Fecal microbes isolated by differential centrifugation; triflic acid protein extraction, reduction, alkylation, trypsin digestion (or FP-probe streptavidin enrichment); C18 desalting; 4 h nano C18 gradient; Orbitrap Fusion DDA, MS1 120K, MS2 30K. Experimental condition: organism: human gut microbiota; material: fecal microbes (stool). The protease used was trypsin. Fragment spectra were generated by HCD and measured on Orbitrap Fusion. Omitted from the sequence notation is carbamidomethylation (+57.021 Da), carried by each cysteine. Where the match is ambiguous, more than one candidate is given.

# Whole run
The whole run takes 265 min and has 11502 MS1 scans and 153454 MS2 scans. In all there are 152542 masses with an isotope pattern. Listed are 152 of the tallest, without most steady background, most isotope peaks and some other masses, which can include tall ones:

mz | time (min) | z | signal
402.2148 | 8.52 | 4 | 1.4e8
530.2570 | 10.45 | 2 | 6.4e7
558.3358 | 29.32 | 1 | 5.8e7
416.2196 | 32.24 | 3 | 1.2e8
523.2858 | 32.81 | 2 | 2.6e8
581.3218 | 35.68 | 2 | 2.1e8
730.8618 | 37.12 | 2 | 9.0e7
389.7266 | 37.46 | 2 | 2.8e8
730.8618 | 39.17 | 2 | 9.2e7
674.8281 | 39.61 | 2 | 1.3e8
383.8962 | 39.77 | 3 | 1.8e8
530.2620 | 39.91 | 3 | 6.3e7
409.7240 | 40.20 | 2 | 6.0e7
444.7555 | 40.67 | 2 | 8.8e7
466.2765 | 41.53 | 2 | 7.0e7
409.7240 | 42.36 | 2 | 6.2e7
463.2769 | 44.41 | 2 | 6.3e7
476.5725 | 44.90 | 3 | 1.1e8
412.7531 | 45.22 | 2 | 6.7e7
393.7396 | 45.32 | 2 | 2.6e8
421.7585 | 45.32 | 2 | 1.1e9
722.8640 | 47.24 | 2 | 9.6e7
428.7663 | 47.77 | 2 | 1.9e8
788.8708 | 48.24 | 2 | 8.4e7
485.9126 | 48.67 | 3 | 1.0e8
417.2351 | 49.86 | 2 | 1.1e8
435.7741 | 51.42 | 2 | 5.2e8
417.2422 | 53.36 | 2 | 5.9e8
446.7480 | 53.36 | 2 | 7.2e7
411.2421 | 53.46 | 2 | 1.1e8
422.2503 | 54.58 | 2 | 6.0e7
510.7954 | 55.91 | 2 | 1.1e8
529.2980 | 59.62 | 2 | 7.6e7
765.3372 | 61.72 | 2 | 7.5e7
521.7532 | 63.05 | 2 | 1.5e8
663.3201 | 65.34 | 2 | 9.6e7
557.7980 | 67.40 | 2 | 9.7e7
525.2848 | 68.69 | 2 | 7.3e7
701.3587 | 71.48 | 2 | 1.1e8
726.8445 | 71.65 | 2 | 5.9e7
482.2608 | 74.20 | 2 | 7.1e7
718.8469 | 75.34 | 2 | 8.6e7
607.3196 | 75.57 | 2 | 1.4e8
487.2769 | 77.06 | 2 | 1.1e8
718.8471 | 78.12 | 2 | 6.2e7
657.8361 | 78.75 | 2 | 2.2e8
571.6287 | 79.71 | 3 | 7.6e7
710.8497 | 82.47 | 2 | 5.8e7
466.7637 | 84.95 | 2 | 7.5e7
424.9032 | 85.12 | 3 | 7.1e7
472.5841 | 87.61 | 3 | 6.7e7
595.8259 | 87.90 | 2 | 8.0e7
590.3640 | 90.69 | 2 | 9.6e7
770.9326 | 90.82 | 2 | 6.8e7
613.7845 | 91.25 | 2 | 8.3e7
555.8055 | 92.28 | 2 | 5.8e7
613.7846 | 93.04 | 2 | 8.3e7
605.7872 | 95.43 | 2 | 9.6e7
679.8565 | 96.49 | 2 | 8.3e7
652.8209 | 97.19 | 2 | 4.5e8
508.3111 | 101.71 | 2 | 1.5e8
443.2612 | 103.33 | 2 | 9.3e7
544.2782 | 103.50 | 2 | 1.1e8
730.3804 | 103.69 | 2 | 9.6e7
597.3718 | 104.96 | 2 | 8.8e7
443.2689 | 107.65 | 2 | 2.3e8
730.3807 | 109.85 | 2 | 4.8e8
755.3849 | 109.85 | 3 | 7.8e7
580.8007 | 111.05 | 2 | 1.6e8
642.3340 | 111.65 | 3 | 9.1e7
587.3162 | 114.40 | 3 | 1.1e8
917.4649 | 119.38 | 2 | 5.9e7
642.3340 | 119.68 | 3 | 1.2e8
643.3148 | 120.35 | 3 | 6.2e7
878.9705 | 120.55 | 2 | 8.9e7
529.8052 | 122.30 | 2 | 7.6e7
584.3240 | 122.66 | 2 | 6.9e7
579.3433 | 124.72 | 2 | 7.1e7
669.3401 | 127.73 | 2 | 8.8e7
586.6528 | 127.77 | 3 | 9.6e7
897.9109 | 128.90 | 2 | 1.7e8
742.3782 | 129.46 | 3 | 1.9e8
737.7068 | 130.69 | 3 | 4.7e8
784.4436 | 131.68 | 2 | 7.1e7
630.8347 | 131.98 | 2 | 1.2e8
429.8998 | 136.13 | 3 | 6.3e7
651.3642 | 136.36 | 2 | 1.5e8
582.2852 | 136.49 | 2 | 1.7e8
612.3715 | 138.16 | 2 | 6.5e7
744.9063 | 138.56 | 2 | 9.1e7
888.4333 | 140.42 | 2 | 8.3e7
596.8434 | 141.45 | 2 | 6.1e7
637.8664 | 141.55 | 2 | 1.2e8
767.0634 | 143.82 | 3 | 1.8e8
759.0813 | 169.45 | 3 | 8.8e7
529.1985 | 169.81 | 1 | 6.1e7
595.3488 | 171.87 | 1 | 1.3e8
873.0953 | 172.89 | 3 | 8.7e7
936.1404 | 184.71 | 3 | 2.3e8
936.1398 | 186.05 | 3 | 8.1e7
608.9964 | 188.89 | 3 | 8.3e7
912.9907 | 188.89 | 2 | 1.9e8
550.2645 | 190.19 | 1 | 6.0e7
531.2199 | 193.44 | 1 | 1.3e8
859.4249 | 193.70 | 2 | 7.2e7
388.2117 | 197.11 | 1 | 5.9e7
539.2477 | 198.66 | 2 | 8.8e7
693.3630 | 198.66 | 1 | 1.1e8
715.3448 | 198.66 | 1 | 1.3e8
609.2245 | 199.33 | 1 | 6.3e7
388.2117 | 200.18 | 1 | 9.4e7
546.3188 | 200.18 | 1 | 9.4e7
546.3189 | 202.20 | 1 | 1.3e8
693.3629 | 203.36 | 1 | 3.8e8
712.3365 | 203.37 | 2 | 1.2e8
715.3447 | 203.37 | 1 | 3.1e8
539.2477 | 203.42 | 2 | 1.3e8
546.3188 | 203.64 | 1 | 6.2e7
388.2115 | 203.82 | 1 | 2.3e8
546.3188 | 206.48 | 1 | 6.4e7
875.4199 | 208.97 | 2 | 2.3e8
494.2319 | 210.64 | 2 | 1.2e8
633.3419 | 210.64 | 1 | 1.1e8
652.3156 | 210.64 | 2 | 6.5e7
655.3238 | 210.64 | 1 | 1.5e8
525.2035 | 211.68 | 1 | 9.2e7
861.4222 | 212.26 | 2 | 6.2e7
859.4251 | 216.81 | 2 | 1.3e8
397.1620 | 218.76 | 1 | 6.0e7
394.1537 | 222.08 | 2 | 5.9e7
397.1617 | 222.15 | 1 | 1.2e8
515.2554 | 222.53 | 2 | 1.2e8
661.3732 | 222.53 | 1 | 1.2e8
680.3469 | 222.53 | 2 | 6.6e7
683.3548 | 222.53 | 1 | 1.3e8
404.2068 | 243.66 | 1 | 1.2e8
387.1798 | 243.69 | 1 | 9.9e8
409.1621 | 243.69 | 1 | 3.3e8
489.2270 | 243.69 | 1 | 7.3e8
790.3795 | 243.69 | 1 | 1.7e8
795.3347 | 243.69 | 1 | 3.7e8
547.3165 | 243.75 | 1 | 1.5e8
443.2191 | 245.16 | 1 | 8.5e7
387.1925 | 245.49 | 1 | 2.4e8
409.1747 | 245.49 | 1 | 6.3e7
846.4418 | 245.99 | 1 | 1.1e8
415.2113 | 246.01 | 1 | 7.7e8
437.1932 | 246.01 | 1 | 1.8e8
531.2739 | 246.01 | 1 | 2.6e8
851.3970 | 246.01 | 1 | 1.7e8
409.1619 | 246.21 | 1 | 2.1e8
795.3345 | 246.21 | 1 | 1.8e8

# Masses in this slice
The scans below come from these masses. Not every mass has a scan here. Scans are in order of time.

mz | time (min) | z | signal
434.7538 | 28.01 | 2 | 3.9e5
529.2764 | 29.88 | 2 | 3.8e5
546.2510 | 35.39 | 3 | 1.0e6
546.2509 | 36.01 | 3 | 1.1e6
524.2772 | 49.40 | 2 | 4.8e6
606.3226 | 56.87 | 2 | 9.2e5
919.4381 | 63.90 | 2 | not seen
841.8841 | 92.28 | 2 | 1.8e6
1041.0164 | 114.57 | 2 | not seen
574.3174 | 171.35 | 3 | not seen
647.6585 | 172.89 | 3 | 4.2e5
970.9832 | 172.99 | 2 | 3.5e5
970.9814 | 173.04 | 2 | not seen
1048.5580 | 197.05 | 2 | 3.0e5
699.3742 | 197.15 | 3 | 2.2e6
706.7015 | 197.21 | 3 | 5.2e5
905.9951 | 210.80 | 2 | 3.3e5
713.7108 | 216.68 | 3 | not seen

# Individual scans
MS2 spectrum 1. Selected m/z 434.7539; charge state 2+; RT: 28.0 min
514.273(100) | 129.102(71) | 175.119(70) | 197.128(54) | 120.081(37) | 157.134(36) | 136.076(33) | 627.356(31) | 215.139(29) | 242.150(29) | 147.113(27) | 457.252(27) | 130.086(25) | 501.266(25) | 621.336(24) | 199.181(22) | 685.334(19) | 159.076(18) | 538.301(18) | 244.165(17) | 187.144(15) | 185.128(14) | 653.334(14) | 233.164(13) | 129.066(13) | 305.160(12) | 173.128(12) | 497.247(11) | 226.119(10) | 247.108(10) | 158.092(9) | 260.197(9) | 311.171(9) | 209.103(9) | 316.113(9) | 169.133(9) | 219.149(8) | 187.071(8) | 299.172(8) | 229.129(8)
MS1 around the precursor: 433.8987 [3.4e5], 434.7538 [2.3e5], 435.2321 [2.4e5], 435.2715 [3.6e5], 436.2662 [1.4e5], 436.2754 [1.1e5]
Explained peaks:
- 175.119: y1 +R
- 457.252: y5
- 229.129: y5^2
- 514.273: y6 +G
- 627.356: y7 +I
- 129.066: b2 +GA
- 242.150: b3 +L
- 158.092: y1-NH3
- 497.247: y6-NH3
Top hit: GALIGPGGAR
Est. probability: 0.85
Not ruled out: none of these - 0.15

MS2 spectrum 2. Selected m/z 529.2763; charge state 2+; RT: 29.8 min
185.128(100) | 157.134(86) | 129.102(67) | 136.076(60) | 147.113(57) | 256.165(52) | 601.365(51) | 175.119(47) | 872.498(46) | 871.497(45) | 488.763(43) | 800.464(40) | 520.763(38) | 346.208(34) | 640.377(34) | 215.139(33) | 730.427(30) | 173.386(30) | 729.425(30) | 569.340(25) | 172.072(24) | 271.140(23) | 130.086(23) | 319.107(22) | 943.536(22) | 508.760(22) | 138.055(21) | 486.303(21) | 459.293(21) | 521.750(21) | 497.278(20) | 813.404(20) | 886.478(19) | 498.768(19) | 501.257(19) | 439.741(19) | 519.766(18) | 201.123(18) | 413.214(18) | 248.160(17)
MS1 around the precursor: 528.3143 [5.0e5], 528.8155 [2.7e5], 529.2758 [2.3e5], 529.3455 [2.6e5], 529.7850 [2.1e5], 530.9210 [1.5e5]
Explained peaks:
- 147.113: y1 +K
- 248.160: y2 +T
- 569.340: y5 +HAL
- 640.377: y6 +A
- 886.478: y8 +M[Oxidation]V
- 172.072: b1 +[Carbamyl]-Q
- 319.107: b2 +M[Oxidation]
- 129.102: y1-H2O
- 130.086: y1-NH3
- 497.278: precursor-CH4SO^2
- 520.763: precursor-NH3^2
Top hit: [Carbamyl]-QM[Oxidation]VAHALTK
Est. probability: 0.85
Not ruled out: none of these - 0.15

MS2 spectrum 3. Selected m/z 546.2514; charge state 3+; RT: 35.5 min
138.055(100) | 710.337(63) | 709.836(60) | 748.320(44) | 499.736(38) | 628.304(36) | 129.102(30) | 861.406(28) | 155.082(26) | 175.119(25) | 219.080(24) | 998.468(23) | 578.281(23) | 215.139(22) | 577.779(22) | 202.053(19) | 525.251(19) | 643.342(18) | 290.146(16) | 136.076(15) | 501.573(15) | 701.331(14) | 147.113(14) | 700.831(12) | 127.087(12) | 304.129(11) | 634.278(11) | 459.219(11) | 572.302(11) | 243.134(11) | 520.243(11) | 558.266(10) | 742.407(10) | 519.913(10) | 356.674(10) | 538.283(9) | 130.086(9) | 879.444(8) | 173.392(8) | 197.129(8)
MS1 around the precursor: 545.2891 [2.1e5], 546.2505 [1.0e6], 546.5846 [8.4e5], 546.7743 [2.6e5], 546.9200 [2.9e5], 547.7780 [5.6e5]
Explained peaks:
- 175.119: y1 +R
- 290.146: y2 +D
- 634.278: y5 +NTE
- 748.320: y6 +N
- 861.406: y7 +I
- 998.468: y8 +H
- 499.736: y8^2
- 577.779: y10^2 +GV
- 628.304: y11^2 +T
- 709.836: y12^2 +Y
- 219.080: b2 +AM[Oxidation]
- 700.831: y12-H2O^2
- 155.082: b2-CH4SO
- 136.076: imm(Y)
- 578.281: y10^2+i
- 701.331: y12-H2O^2+i
- 710.337: y12^2+i
Top hit: AM[Oxidation]YTGVHINNTEDR
Est. probability: 0.99

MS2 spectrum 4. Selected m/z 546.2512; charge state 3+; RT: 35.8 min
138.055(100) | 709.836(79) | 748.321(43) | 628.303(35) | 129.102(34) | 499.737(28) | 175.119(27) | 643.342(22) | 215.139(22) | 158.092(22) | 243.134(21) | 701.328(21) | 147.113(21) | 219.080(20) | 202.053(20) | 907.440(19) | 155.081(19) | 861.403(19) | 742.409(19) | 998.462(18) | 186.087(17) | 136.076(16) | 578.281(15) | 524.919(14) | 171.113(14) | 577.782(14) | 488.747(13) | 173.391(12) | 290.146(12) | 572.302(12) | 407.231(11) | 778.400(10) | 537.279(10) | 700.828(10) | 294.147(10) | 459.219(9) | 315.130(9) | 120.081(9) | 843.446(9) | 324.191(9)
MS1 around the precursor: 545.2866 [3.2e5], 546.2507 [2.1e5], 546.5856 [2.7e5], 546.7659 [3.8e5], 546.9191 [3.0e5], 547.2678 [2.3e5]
The same precursor as scan 3 and at about the same time. Recurring here: that scan's y2, y6, y7, y8, y8^2, y10^2, y11^2 and y12^2.
Explained peaks:
- 175.119: y1 +R
- 290.146: y2 +D
- 748.321: y6
- 861.403: y7 +I
- 998.462: y8 +H
- 499.737: y8^2
- 577.782: y10^2 +GV
- 628.303: y11^2 +T
- 709.836: y12^2 +Y
- 219.080: b2 +AM[Oxidation]
- 158.092: y1-NH3
- 700.828: y12-H2O^2
- 701.328: y12-NH3^2
- 155.081: b2-CH4SO
- 524.919: precursor-CH4SO^3
- 136.076: imm(Y)
- 578.281: y10^2+i
Top hit: AM[Oxidation]YTGVHINNTEDR
Est. probability: 0.99

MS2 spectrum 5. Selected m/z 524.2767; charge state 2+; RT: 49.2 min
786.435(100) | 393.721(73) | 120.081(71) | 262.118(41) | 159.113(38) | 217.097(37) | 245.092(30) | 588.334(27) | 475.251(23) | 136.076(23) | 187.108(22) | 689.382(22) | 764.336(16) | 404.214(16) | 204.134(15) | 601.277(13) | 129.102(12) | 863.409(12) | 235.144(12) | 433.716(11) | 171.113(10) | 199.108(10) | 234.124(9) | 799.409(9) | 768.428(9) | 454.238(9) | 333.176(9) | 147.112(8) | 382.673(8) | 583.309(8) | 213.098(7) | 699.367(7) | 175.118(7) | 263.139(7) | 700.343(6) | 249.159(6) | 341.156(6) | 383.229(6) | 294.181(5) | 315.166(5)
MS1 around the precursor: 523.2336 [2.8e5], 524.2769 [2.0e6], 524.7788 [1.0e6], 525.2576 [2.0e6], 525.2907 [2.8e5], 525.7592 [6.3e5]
Explained peaks:
- 147.112: y1 +K
- 204.134: y2 +G
- 333.176: y3 +E
- 404.214: y4 +A
- 475.251: y5 +A
- 588.334: y6 +L
- 689.382: y7 +T
- 786.435: y8 +P
- 393.721: y8^2
- 262.118: b2 +FN
- 129.102: y1-H2O
- 187.108: y2-NH3
- 315.166: y3-H2O
- 768.428: y8-H2O
- 245.092: b2-NH3
- 341.156: b3-H2O
- 234.124: a2
- 171.113: internal PT-CO
- 199.108: internal PT
- 383.229: internal PTLA
- 583.309: internal PTLAAE
- 120.081: imm(F)
Top hit: FNPTLAAEGK
Est. probability: 0.99

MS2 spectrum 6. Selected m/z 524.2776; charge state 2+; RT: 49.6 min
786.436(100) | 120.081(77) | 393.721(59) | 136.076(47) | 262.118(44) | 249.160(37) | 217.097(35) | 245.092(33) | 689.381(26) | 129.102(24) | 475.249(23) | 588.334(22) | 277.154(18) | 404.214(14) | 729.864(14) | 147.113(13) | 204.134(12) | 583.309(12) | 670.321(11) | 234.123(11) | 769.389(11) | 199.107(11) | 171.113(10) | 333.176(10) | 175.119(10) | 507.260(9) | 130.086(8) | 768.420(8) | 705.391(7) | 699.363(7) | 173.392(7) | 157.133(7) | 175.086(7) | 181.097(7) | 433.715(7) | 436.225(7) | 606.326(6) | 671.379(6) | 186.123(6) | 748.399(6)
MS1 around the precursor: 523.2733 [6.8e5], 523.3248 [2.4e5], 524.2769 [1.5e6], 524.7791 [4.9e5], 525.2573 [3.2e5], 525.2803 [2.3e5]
The same precursor as scan 5 and at about the same time. Shared peaks include scan 5's y2, y3, y4, y5, y6, y7, y8 and y8^2.
Explained peaks:
- 147.113: y1 +K
- 204.134: y2 +G
- 333.176: y3 +E
- 404.214: y4 +A
- 475.249: y5 +A
- 588.334: y6 +L
- 689.381: y7 +T
- 786.436: y8 +P
- 393.721: y8^2
- 262.118: b2 +FN
- 129.102: y1-H2O
- 130.086: y1-NH3
- 186.123: y2-H2O
- 768.420: y8-H2O
- 245.092: b2-NH3
- 234.123: a2
- 171.113: internal PT-CO
- 181.097: internal PT-H2O
- 199.107: internal PT
- 583.309: internal PTLAAE
- 120.081: imm(F)
Top hit: FNPTLAAEGK
Est. probability: 0.99

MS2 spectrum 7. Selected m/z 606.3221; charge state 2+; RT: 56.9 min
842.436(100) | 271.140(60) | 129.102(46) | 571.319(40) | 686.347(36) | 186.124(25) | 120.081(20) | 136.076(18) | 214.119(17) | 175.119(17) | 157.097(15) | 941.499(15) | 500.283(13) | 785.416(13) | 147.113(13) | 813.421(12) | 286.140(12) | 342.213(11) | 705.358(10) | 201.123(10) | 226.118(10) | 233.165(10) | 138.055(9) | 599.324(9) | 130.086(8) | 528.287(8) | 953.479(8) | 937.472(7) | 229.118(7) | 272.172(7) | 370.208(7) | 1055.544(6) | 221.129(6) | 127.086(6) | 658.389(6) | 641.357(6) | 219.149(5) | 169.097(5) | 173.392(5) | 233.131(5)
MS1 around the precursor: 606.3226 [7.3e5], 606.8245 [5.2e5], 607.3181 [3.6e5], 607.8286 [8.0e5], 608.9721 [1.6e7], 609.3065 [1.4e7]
Explained peaks:
- 175.119: y1 +R
- 500.283: y4 +PVE
- 571.319: y5 +A
- 686.347: y6 +D
- 785.416: y7 +V
- 842.436: y8 +G
- 941.499: y9 +V
- 1055.544: y10 +N
- 157.097: b2 +GV
- 271.140: b3 +N
- 370.208: b4 +V
- 129.102: a2
- 342.213: a4
- 169.097: internal AP
- 186.124: internal VN-CO
- 201.123: internal VE-CO
- 214.119: internal VN
- 229.118: internal VE
- 286.140: internal VDA
Top hit: GVNVGVDAPVER
Est. probability: 0.99

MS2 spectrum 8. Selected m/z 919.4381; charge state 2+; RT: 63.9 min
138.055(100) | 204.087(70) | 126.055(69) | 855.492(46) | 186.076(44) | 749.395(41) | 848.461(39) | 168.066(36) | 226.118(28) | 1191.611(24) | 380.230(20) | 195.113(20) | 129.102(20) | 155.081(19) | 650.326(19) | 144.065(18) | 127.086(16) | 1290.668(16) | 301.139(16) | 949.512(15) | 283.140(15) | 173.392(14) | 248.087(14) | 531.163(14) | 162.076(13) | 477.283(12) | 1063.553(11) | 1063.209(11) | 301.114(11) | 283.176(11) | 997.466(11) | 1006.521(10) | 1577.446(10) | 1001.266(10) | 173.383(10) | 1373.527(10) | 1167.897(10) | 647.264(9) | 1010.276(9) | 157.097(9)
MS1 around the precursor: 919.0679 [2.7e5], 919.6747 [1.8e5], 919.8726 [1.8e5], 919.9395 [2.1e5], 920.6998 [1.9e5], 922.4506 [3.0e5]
Explained peaks:
- 248.087: y2 +ND
- 647.264: y6
- 650.326: b6
- 749.395: b7 +V
- 848.461: b8 +V
- 949.512: b9 +T
- 1006.521: b10 +G
- 1063.553: b11 +G
- 1191.611: b12 +Q
- 1290.668: b13 +V
- 531.163: y5-NH3
- 301.114: internal GNE
Top hit: VNHEGLVVTGGQVGNEND
Est. probability: 0.99

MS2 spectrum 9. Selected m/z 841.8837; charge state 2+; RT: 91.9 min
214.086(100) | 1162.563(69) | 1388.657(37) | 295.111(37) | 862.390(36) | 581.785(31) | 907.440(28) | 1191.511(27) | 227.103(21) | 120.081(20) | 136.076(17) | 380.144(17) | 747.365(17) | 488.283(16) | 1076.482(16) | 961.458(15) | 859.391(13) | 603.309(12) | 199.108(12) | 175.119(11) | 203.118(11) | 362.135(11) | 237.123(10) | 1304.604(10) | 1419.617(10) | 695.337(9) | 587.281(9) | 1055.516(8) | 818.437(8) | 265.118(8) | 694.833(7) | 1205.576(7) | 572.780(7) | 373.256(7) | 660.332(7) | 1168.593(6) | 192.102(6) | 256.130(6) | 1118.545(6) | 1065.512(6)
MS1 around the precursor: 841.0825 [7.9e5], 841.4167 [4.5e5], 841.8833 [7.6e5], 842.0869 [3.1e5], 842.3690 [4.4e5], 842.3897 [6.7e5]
Explained peaks:
- 907.440: y7
- 1065.512: y9 +GT
- 1162.563: y10 +P
- 581.785: y10^2
- 1388.657: y12 +PE
- 694.833: y12^2
- 295.111: b2 +FM[Oxidation]
- 572.780: y10-H2O^2
- 256.130: internal PGT
- 120.081: imm(F)
- 136.076: imm(Y)
- 695.337: y12^2+i
Top hit: FM[Oxidation]PEPGTPEYEELK
Est. probability: 0.90

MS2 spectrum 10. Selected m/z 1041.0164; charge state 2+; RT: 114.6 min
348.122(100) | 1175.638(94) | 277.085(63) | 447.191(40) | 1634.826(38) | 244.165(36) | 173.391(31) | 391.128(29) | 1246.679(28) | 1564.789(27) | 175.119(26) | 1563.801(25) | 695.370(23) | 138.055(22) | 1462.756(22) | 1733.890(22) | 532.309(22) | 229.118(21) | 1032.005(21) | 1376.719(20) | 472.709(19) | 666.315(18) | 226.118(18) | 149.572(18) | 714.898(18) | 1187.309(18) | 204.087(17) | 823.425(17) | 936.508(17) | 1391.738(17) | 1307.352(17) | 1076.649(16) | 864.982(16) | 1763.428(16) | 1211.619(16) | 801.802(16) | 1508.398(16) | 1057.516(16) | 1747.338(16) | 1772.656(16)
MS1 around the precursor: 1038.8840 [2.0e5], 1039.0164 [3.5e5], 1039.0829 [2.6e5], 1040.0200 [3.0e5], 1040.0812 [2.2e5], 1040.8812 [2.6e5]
Explained peaks:
- 532.309: y5
- 695.370: y6 +Y
- 823.425: y8 +GA
- 936.508: y9 +L
- 1175.638: y12 +PAA
- 1246.679: y13 +A
- 1462.756: y15 +SE
- 1563.801: y16 +T
- 1634.826: y17 +A
- 1733.890: y18 +V
- 277.085: b2 +M[Oxidation]E
- 348.122: b3 +A
- 447.191: b4 +V
- 1032.005: precursor-H2O^2
Top hit: M[Oxidation]EAVATSEAPAALGAYSQAVK
Est. probability: 0.99

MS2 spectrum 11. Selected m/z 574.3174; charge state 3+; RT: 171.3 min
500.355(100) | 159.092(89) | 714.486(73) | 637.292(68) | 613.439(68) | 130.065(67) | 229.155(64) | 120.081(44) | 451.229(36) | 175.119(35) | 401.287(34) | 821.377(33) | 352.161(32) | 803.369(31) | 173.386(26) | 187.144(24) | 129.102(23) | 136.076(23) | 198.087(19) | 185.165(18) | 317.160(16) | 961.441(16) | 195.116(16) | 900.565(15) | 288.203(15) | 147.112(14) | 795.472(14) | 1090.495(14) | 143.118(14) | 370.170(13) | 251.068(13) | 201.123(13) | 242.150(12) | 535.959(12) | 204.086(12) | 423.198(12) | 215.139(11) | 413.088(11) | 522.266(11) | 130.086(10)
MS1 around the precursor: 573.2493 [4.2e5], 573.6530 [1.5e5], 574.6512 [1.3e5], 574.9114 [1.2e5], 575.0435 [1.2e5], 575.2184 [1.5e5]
Explained peaks:
- 175.119: y1 +R
- 288.203: y2 +L
- 401.287: y3 +L
- 500.355: y4 +V
- 613.439: y5 +I
- 714.486: y6 +T
- 900.565: y7 +W
- 352.161: b3 +DVH
- 451.229: b4 +V
- 522.266: b5 +A
- 637.292: b6 +D
- 821.377: b8 +PS
- 803.369: b8-H2O
- 1090.495: b10-H2O
- 187.144: internal TI-CO
- 215.139: internal TI
- 423.198: internal HVAD
- 159.092: imm(W)
Top hit: DVHVADPSWTIVLLR
Est. probability: 0.99

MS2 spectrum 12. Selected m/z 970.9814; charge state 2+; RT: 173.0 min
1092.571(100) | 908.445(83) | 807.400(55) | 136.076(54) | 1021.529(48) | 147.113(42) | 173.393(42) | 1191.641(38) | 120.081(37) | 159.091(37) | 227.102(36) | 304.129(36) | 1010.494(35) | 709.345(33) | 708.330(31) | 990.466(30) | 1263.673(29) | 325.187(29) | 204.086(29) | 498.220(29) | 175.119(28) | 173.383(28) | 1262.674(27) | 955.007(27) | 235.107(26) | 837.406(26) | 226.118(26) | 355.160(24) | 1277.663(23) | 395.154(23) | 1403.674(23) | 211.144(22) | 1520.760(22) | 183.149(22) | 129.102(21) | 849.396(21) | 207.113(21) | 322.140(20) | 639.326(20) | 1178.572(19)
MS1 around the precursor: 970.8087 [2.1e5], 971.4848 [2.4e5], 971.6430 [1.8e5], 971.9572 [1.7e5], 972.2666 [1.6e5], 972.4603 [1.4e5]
Explained peaks:
- 147.113: y1 +K
- 709.345: y6
- 837.406: y7 +Q
- 908.445: y8 +A
- 1021.529: y9 +L
- 1092.571: y10 +A
- 1191.641: y11 +V
- 1262.674: y12 +A
- 1520.760: y14 +EE
- 235.107: b2 +AY
- 322.140: b3 +S
- 849.396: b8
- 129.102: y1-H2O
- 304.129: b3-H2O
- 207.113: a2
- 120.081: imm(F)
- 136.076: imm(Y)
- 1263.673: y12+i
Top hit: AYSVEEAVALAQETNFAK
Est. probability: 0.99

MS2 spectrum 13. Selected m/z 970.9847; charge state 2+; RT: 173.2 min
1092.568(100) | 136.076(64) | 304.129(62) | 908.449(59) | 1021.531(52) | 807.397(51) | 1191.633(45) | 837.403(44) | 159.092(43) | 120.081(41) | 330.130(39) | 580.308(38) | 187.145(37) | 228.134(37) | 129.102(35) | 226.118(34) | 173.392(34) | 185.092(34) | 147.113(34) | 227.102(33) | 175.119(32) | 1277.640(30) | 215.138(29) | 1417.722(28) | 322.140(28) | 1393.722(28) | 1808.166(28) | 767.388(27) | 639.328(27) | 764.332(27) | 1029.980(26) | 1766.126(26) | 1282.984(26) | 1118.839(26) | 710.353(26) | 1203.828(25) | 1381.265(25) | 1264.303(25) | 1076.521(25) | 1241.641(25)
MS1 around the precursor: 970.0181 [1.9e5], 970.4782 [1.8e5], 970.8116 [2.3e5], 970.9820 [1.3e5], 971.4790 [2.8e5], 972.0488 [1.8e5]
Same precursor as scan 12 and at about the same time. The peaks in common include scan 12's b3, y1, y7, y8, y9, y10 and y11.
Explained peaks:
- 147.113: y1 +K
- 580.308: y5
- 837.403: y7 +QE
- 908.449: y8 +A
- 1021.531: y9 +L
- 1092.568: y10 +A
- 1191.633: y11 +V
- 322.140: b3 +AYS
- 129.102: y1-H2O
- 304.129: b3-H2O
- 330.130: internal EEA
- 120.081: imm(F)
- 136.076: imm(Y)
Top hit: AYSVEEAVALAQETNFAK
Est. probability: 0.90

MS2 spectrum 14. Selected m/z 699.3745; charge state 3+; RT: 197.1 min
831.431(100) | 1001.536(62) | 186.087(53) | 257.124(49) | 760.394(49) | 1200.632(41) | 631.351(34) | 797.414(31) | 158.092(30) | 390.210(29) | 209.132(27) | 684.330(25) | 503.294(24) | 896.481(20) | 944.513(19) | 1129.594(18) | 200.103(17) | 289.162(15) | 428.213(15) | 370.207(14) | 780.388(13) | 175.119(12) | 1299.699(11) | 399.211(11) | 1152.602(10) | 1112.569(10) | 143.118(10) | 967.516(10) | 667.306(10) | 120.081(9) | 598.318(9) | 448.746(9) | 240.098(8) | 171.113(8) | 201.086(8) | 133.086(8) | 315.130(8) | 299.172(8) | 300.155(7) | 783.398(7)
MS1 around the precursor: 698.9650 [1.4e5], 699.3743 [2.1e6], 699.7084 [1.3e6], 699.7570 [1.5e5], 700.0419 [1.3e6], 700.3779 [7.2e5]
Explained peaks:
- 175.119: y1 +R
- 289.162: y2 +N
- 390.210: y3 +T
- 503.294: y4 +L
- 631.351: y5 +Q
- 760.394: y6 +E
- 831.431: y7 +A
- 944.513: y8 +I
- 1001.536: y9 +G
- 1129.594: y10 +Q
- 1200.632: y11 +A
- 1299.699: y12 +V
- 186.087: b2 +NA
- 257.124: b3 +A
- 370.207: b4 +L
- 684.330: b7 +DAQ
- 797.414: b8 +L
- 896.481: b9 +V
- 967.516: b10 +A
- 1152.602: b12 +QG
- 1112.569: y10-NH3
- 240.098: b3-NH3
- 667.306: b7-NH3
- 780.388: b8-NH3
- 158.092: a2
- 143.118: internal VA-CO
- 171.113: internal VA
- 200.103: internal AQ
- 201.086: internal AE
- 299.172: internal VAQ
- 300.155: internal ALD
- 315.130: internal DAQ
- 428.213: internal LDAQ
Top hit: NAALDAQLVAQGIAEQLTNR
Est. probability: 0.99

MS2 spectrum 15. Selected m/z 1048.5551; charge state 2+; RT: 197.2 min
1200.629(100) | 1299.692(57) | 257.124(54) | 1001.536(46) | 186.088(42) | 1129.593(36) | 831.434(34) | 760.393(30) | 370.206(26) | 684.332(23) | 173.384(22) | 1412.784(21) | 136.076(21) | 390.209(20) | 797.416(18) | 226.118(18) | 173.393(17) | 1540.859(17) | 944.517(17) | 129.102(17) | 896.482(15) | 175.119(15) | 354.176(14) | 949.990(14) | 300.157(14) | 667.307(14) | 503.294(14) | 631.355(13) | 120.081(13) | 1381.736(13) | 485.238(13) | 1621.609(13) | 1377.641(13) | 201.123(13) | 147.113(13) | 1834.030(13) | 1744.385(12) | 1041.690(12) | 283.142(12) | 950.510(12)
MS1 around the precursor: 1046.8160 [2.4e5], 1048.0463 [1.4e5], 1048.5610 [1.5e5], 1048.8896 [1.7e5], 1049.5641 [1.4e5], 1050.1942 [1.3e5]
The same neutral mass as scan 14, in a different charge state and at about the same time. Recurring here: that scan's y5, y6, y7, y8, y9, y10, y11 and y12.
Explained peaks:
- 175.119: y1 +R
- 390.209: y3 +TN
- 503.294: y4 +L
- 631.355: y5 +Q
- 760.393: y6 +E
- 831.434: y7 +A
- 944.517: y8 +I
- 1001.536: y9 +G
- 1129.593: y10 +Q
- 1200.629: y11 +A
- 1299.692: y12 +V
- 1412.784: y13 +L
- 1540.859: y14 +Q
- 186.088: b2 +NA
- 257.124: b3 +A
- 370.206: b4 +L
- 485.238: b5 +D
- 684.332: b7 +AQ
- 797.416: b8 +L
- 896.482: b9 +V
- 667.307: b7-NH3
- 300.157: internal ALD
Top hit: NAALDAQLVAQGIAEQLTNR
Est. probability: 0.99

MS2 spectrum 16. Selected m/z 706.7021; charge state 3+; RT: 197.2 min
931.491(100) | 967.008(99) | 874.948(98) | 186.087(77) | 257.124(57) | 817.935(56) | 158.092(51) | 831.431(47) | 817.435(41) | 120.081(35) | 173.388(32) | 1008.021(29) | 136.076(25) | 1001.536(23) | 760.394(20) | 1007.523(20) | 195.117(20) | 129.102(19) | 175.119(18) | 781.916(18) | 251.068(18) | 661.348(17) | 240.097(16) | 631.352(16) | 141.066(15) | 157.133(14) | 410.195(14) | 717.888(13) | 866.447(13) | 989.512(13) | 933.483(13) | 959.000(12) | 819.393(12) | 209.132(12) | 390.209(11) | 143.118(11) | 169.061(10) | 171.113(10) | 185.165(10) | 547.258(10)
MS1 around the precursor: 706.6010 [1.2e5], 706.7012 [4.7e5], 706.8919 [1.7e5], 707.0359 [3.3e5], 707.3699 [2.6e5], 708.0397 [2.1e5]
Explained peaks: -
Top hit: no reliable match

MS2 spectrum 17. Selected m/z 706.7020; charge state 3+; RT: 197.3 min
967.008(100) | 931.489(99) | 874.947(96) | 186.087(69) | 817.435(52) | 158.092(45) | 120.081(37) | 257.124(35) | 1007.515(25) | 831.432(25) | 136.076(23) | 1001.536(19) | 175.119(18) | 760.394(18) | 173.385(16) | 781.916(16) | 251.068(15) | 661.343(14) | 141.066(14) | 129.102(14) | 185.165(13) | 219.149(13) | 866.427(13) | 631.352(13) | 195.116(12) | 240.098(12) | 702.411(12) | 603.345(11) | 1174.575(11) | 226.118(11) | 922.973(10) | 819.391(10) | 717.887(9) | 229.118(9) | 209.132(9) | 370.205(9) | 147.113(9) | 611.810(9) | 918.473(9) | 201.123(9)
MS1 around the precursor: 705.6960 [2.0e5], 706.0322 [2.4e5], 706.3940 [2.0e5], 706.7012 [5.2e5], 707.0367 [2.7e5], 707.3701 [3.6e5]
Explained peaks: -
Top hit: no reliable match

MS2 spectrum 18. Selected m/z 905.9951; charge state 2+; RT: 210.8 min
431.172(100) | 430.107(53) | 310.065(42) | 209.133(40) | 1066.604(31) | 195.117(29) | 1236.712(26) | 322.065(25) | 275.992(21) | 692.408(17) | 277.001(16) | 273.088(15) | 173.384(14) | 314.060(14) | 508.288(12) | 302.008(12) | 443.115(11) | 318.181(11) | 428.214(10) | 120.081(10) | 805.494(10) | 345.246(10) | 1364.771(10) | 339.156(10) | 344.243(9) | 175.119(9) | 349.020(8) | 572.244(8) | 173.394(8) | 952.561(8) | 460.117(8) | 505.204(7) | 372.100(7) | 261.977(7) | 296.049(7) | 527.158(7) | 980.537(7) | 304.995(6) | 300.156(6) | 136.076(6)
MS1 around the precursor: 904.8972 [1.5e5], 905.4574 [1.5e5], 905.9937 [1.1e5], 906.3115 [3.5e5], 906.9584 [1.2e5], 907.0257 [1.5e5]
Explained peaks:
- 175.119: y1 +R
- 508.288: y4 +SFV
- 692.408: y6 +AI
- 805.494: y7 +I
- 952.561: y8 +F
- 1066.604: y9 +N
- 1236.712: y11 +GI
- 1364.771: y12 +Q
- 318.181: b3 +FGL
- 300.156: internal GLE
- 428.214: internal GLEQ
- 120.081: imm(F)
Top hit: FGLEQGINFIAISFVR
Est. probability: 0.99

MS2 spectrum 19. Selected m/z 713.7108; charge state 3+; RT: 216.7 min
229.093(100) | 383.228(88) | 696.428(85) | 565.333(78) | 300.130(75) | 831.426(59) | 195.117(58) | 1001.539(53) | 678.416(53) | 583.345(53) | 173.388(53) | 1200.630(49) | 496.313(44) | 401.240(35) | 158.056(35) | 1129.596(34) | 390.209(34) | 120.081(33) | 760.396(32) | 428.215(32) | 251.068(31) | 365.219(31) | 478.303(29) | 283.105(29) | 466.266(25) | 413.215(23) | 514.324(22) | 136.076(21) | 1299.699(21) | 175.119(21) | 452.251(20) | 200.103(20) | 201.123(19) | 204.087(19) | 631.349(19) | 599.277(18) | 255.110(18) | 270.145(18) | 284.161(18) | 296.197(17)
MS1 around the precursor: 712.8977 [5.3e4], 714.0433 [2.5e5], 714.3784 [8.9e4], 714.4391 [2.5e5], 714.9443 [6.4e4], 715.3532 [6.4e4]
Compared with scan 14, the neutral mass is about 43.01 Da heavier. Shared peaks include that scan's y3, y5, y6, y7, y9, y10, y11 and y12. Moved by the same mass: scan 14's b2 to 229.093, b3 to 300.130, b4 to 413.215.
Explained peaks:
- 175.119: y1 +R
- 390.209: y3 +TN
- 631.349: y5 +QL
- 760.396: y6 +E
- 831.426: y7 +A
- 1001.539: y9 +GI
- 1129.596: y10 +Q
- 1200.630: y11 +A
- 1299.699: y12 +V
- 158.056: b1 +[Carbamyl]-N
- 229.093: b2 +A
- 300.130: b3 +A
- 413.215: b4 +L
- 599.277: b6 +DA
- 283.105: b3-NH3
- 428.215: internal LDAQ
Top hit: [Carbamyl]-NAALDAQLVAQGIAEQLTNR
Est. probability: 0.90

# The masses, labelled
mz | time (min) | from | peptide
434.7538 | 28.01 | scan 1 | GALIGPGGAR
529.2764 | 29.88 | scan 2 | [Carbamyl]-QM[Oxidation]VAHALTK
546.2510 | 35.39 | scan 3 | AM[Oxidation]YTGVHINNTEDR
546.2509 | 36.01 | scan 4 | AM[Oxidation]YTGVHINNTEDR
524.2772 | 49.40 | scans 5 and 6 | FNPTLAAEGK
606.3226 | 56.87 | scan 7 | GVNVGVDAPVER
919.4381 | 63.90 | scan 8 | VNHEGLVVTGGQVGNEND
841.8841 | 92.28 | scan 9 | FM[Oxidation]PEPGTPEYEELK
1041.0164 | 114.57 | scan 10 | M[Oxidation]EAVATSEAPAALGAYSQAVK
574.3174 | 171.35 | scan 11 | DVHVADPSWTIVLLR
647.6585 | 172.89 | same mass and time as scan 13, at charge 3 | AYSVEEAVALAQETNFAK
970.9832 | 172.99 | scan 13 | AYSVEEAVALAQETNFAK
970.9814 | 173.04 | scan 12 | AYSVEEAVALAQETNFAK
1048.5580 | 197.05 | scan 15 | NAALDAQLVAQGIAEQLTNR
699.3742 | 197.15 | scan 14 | NAALDAQLVAQGIAEQLTNR
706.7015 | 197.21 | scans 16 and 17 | not assigned
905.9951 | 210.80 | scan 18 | FGLEQGINFIAISFVR
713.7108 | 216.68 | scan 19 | [Carbamyl]-NAALDAQLVAQGIAEQLTNR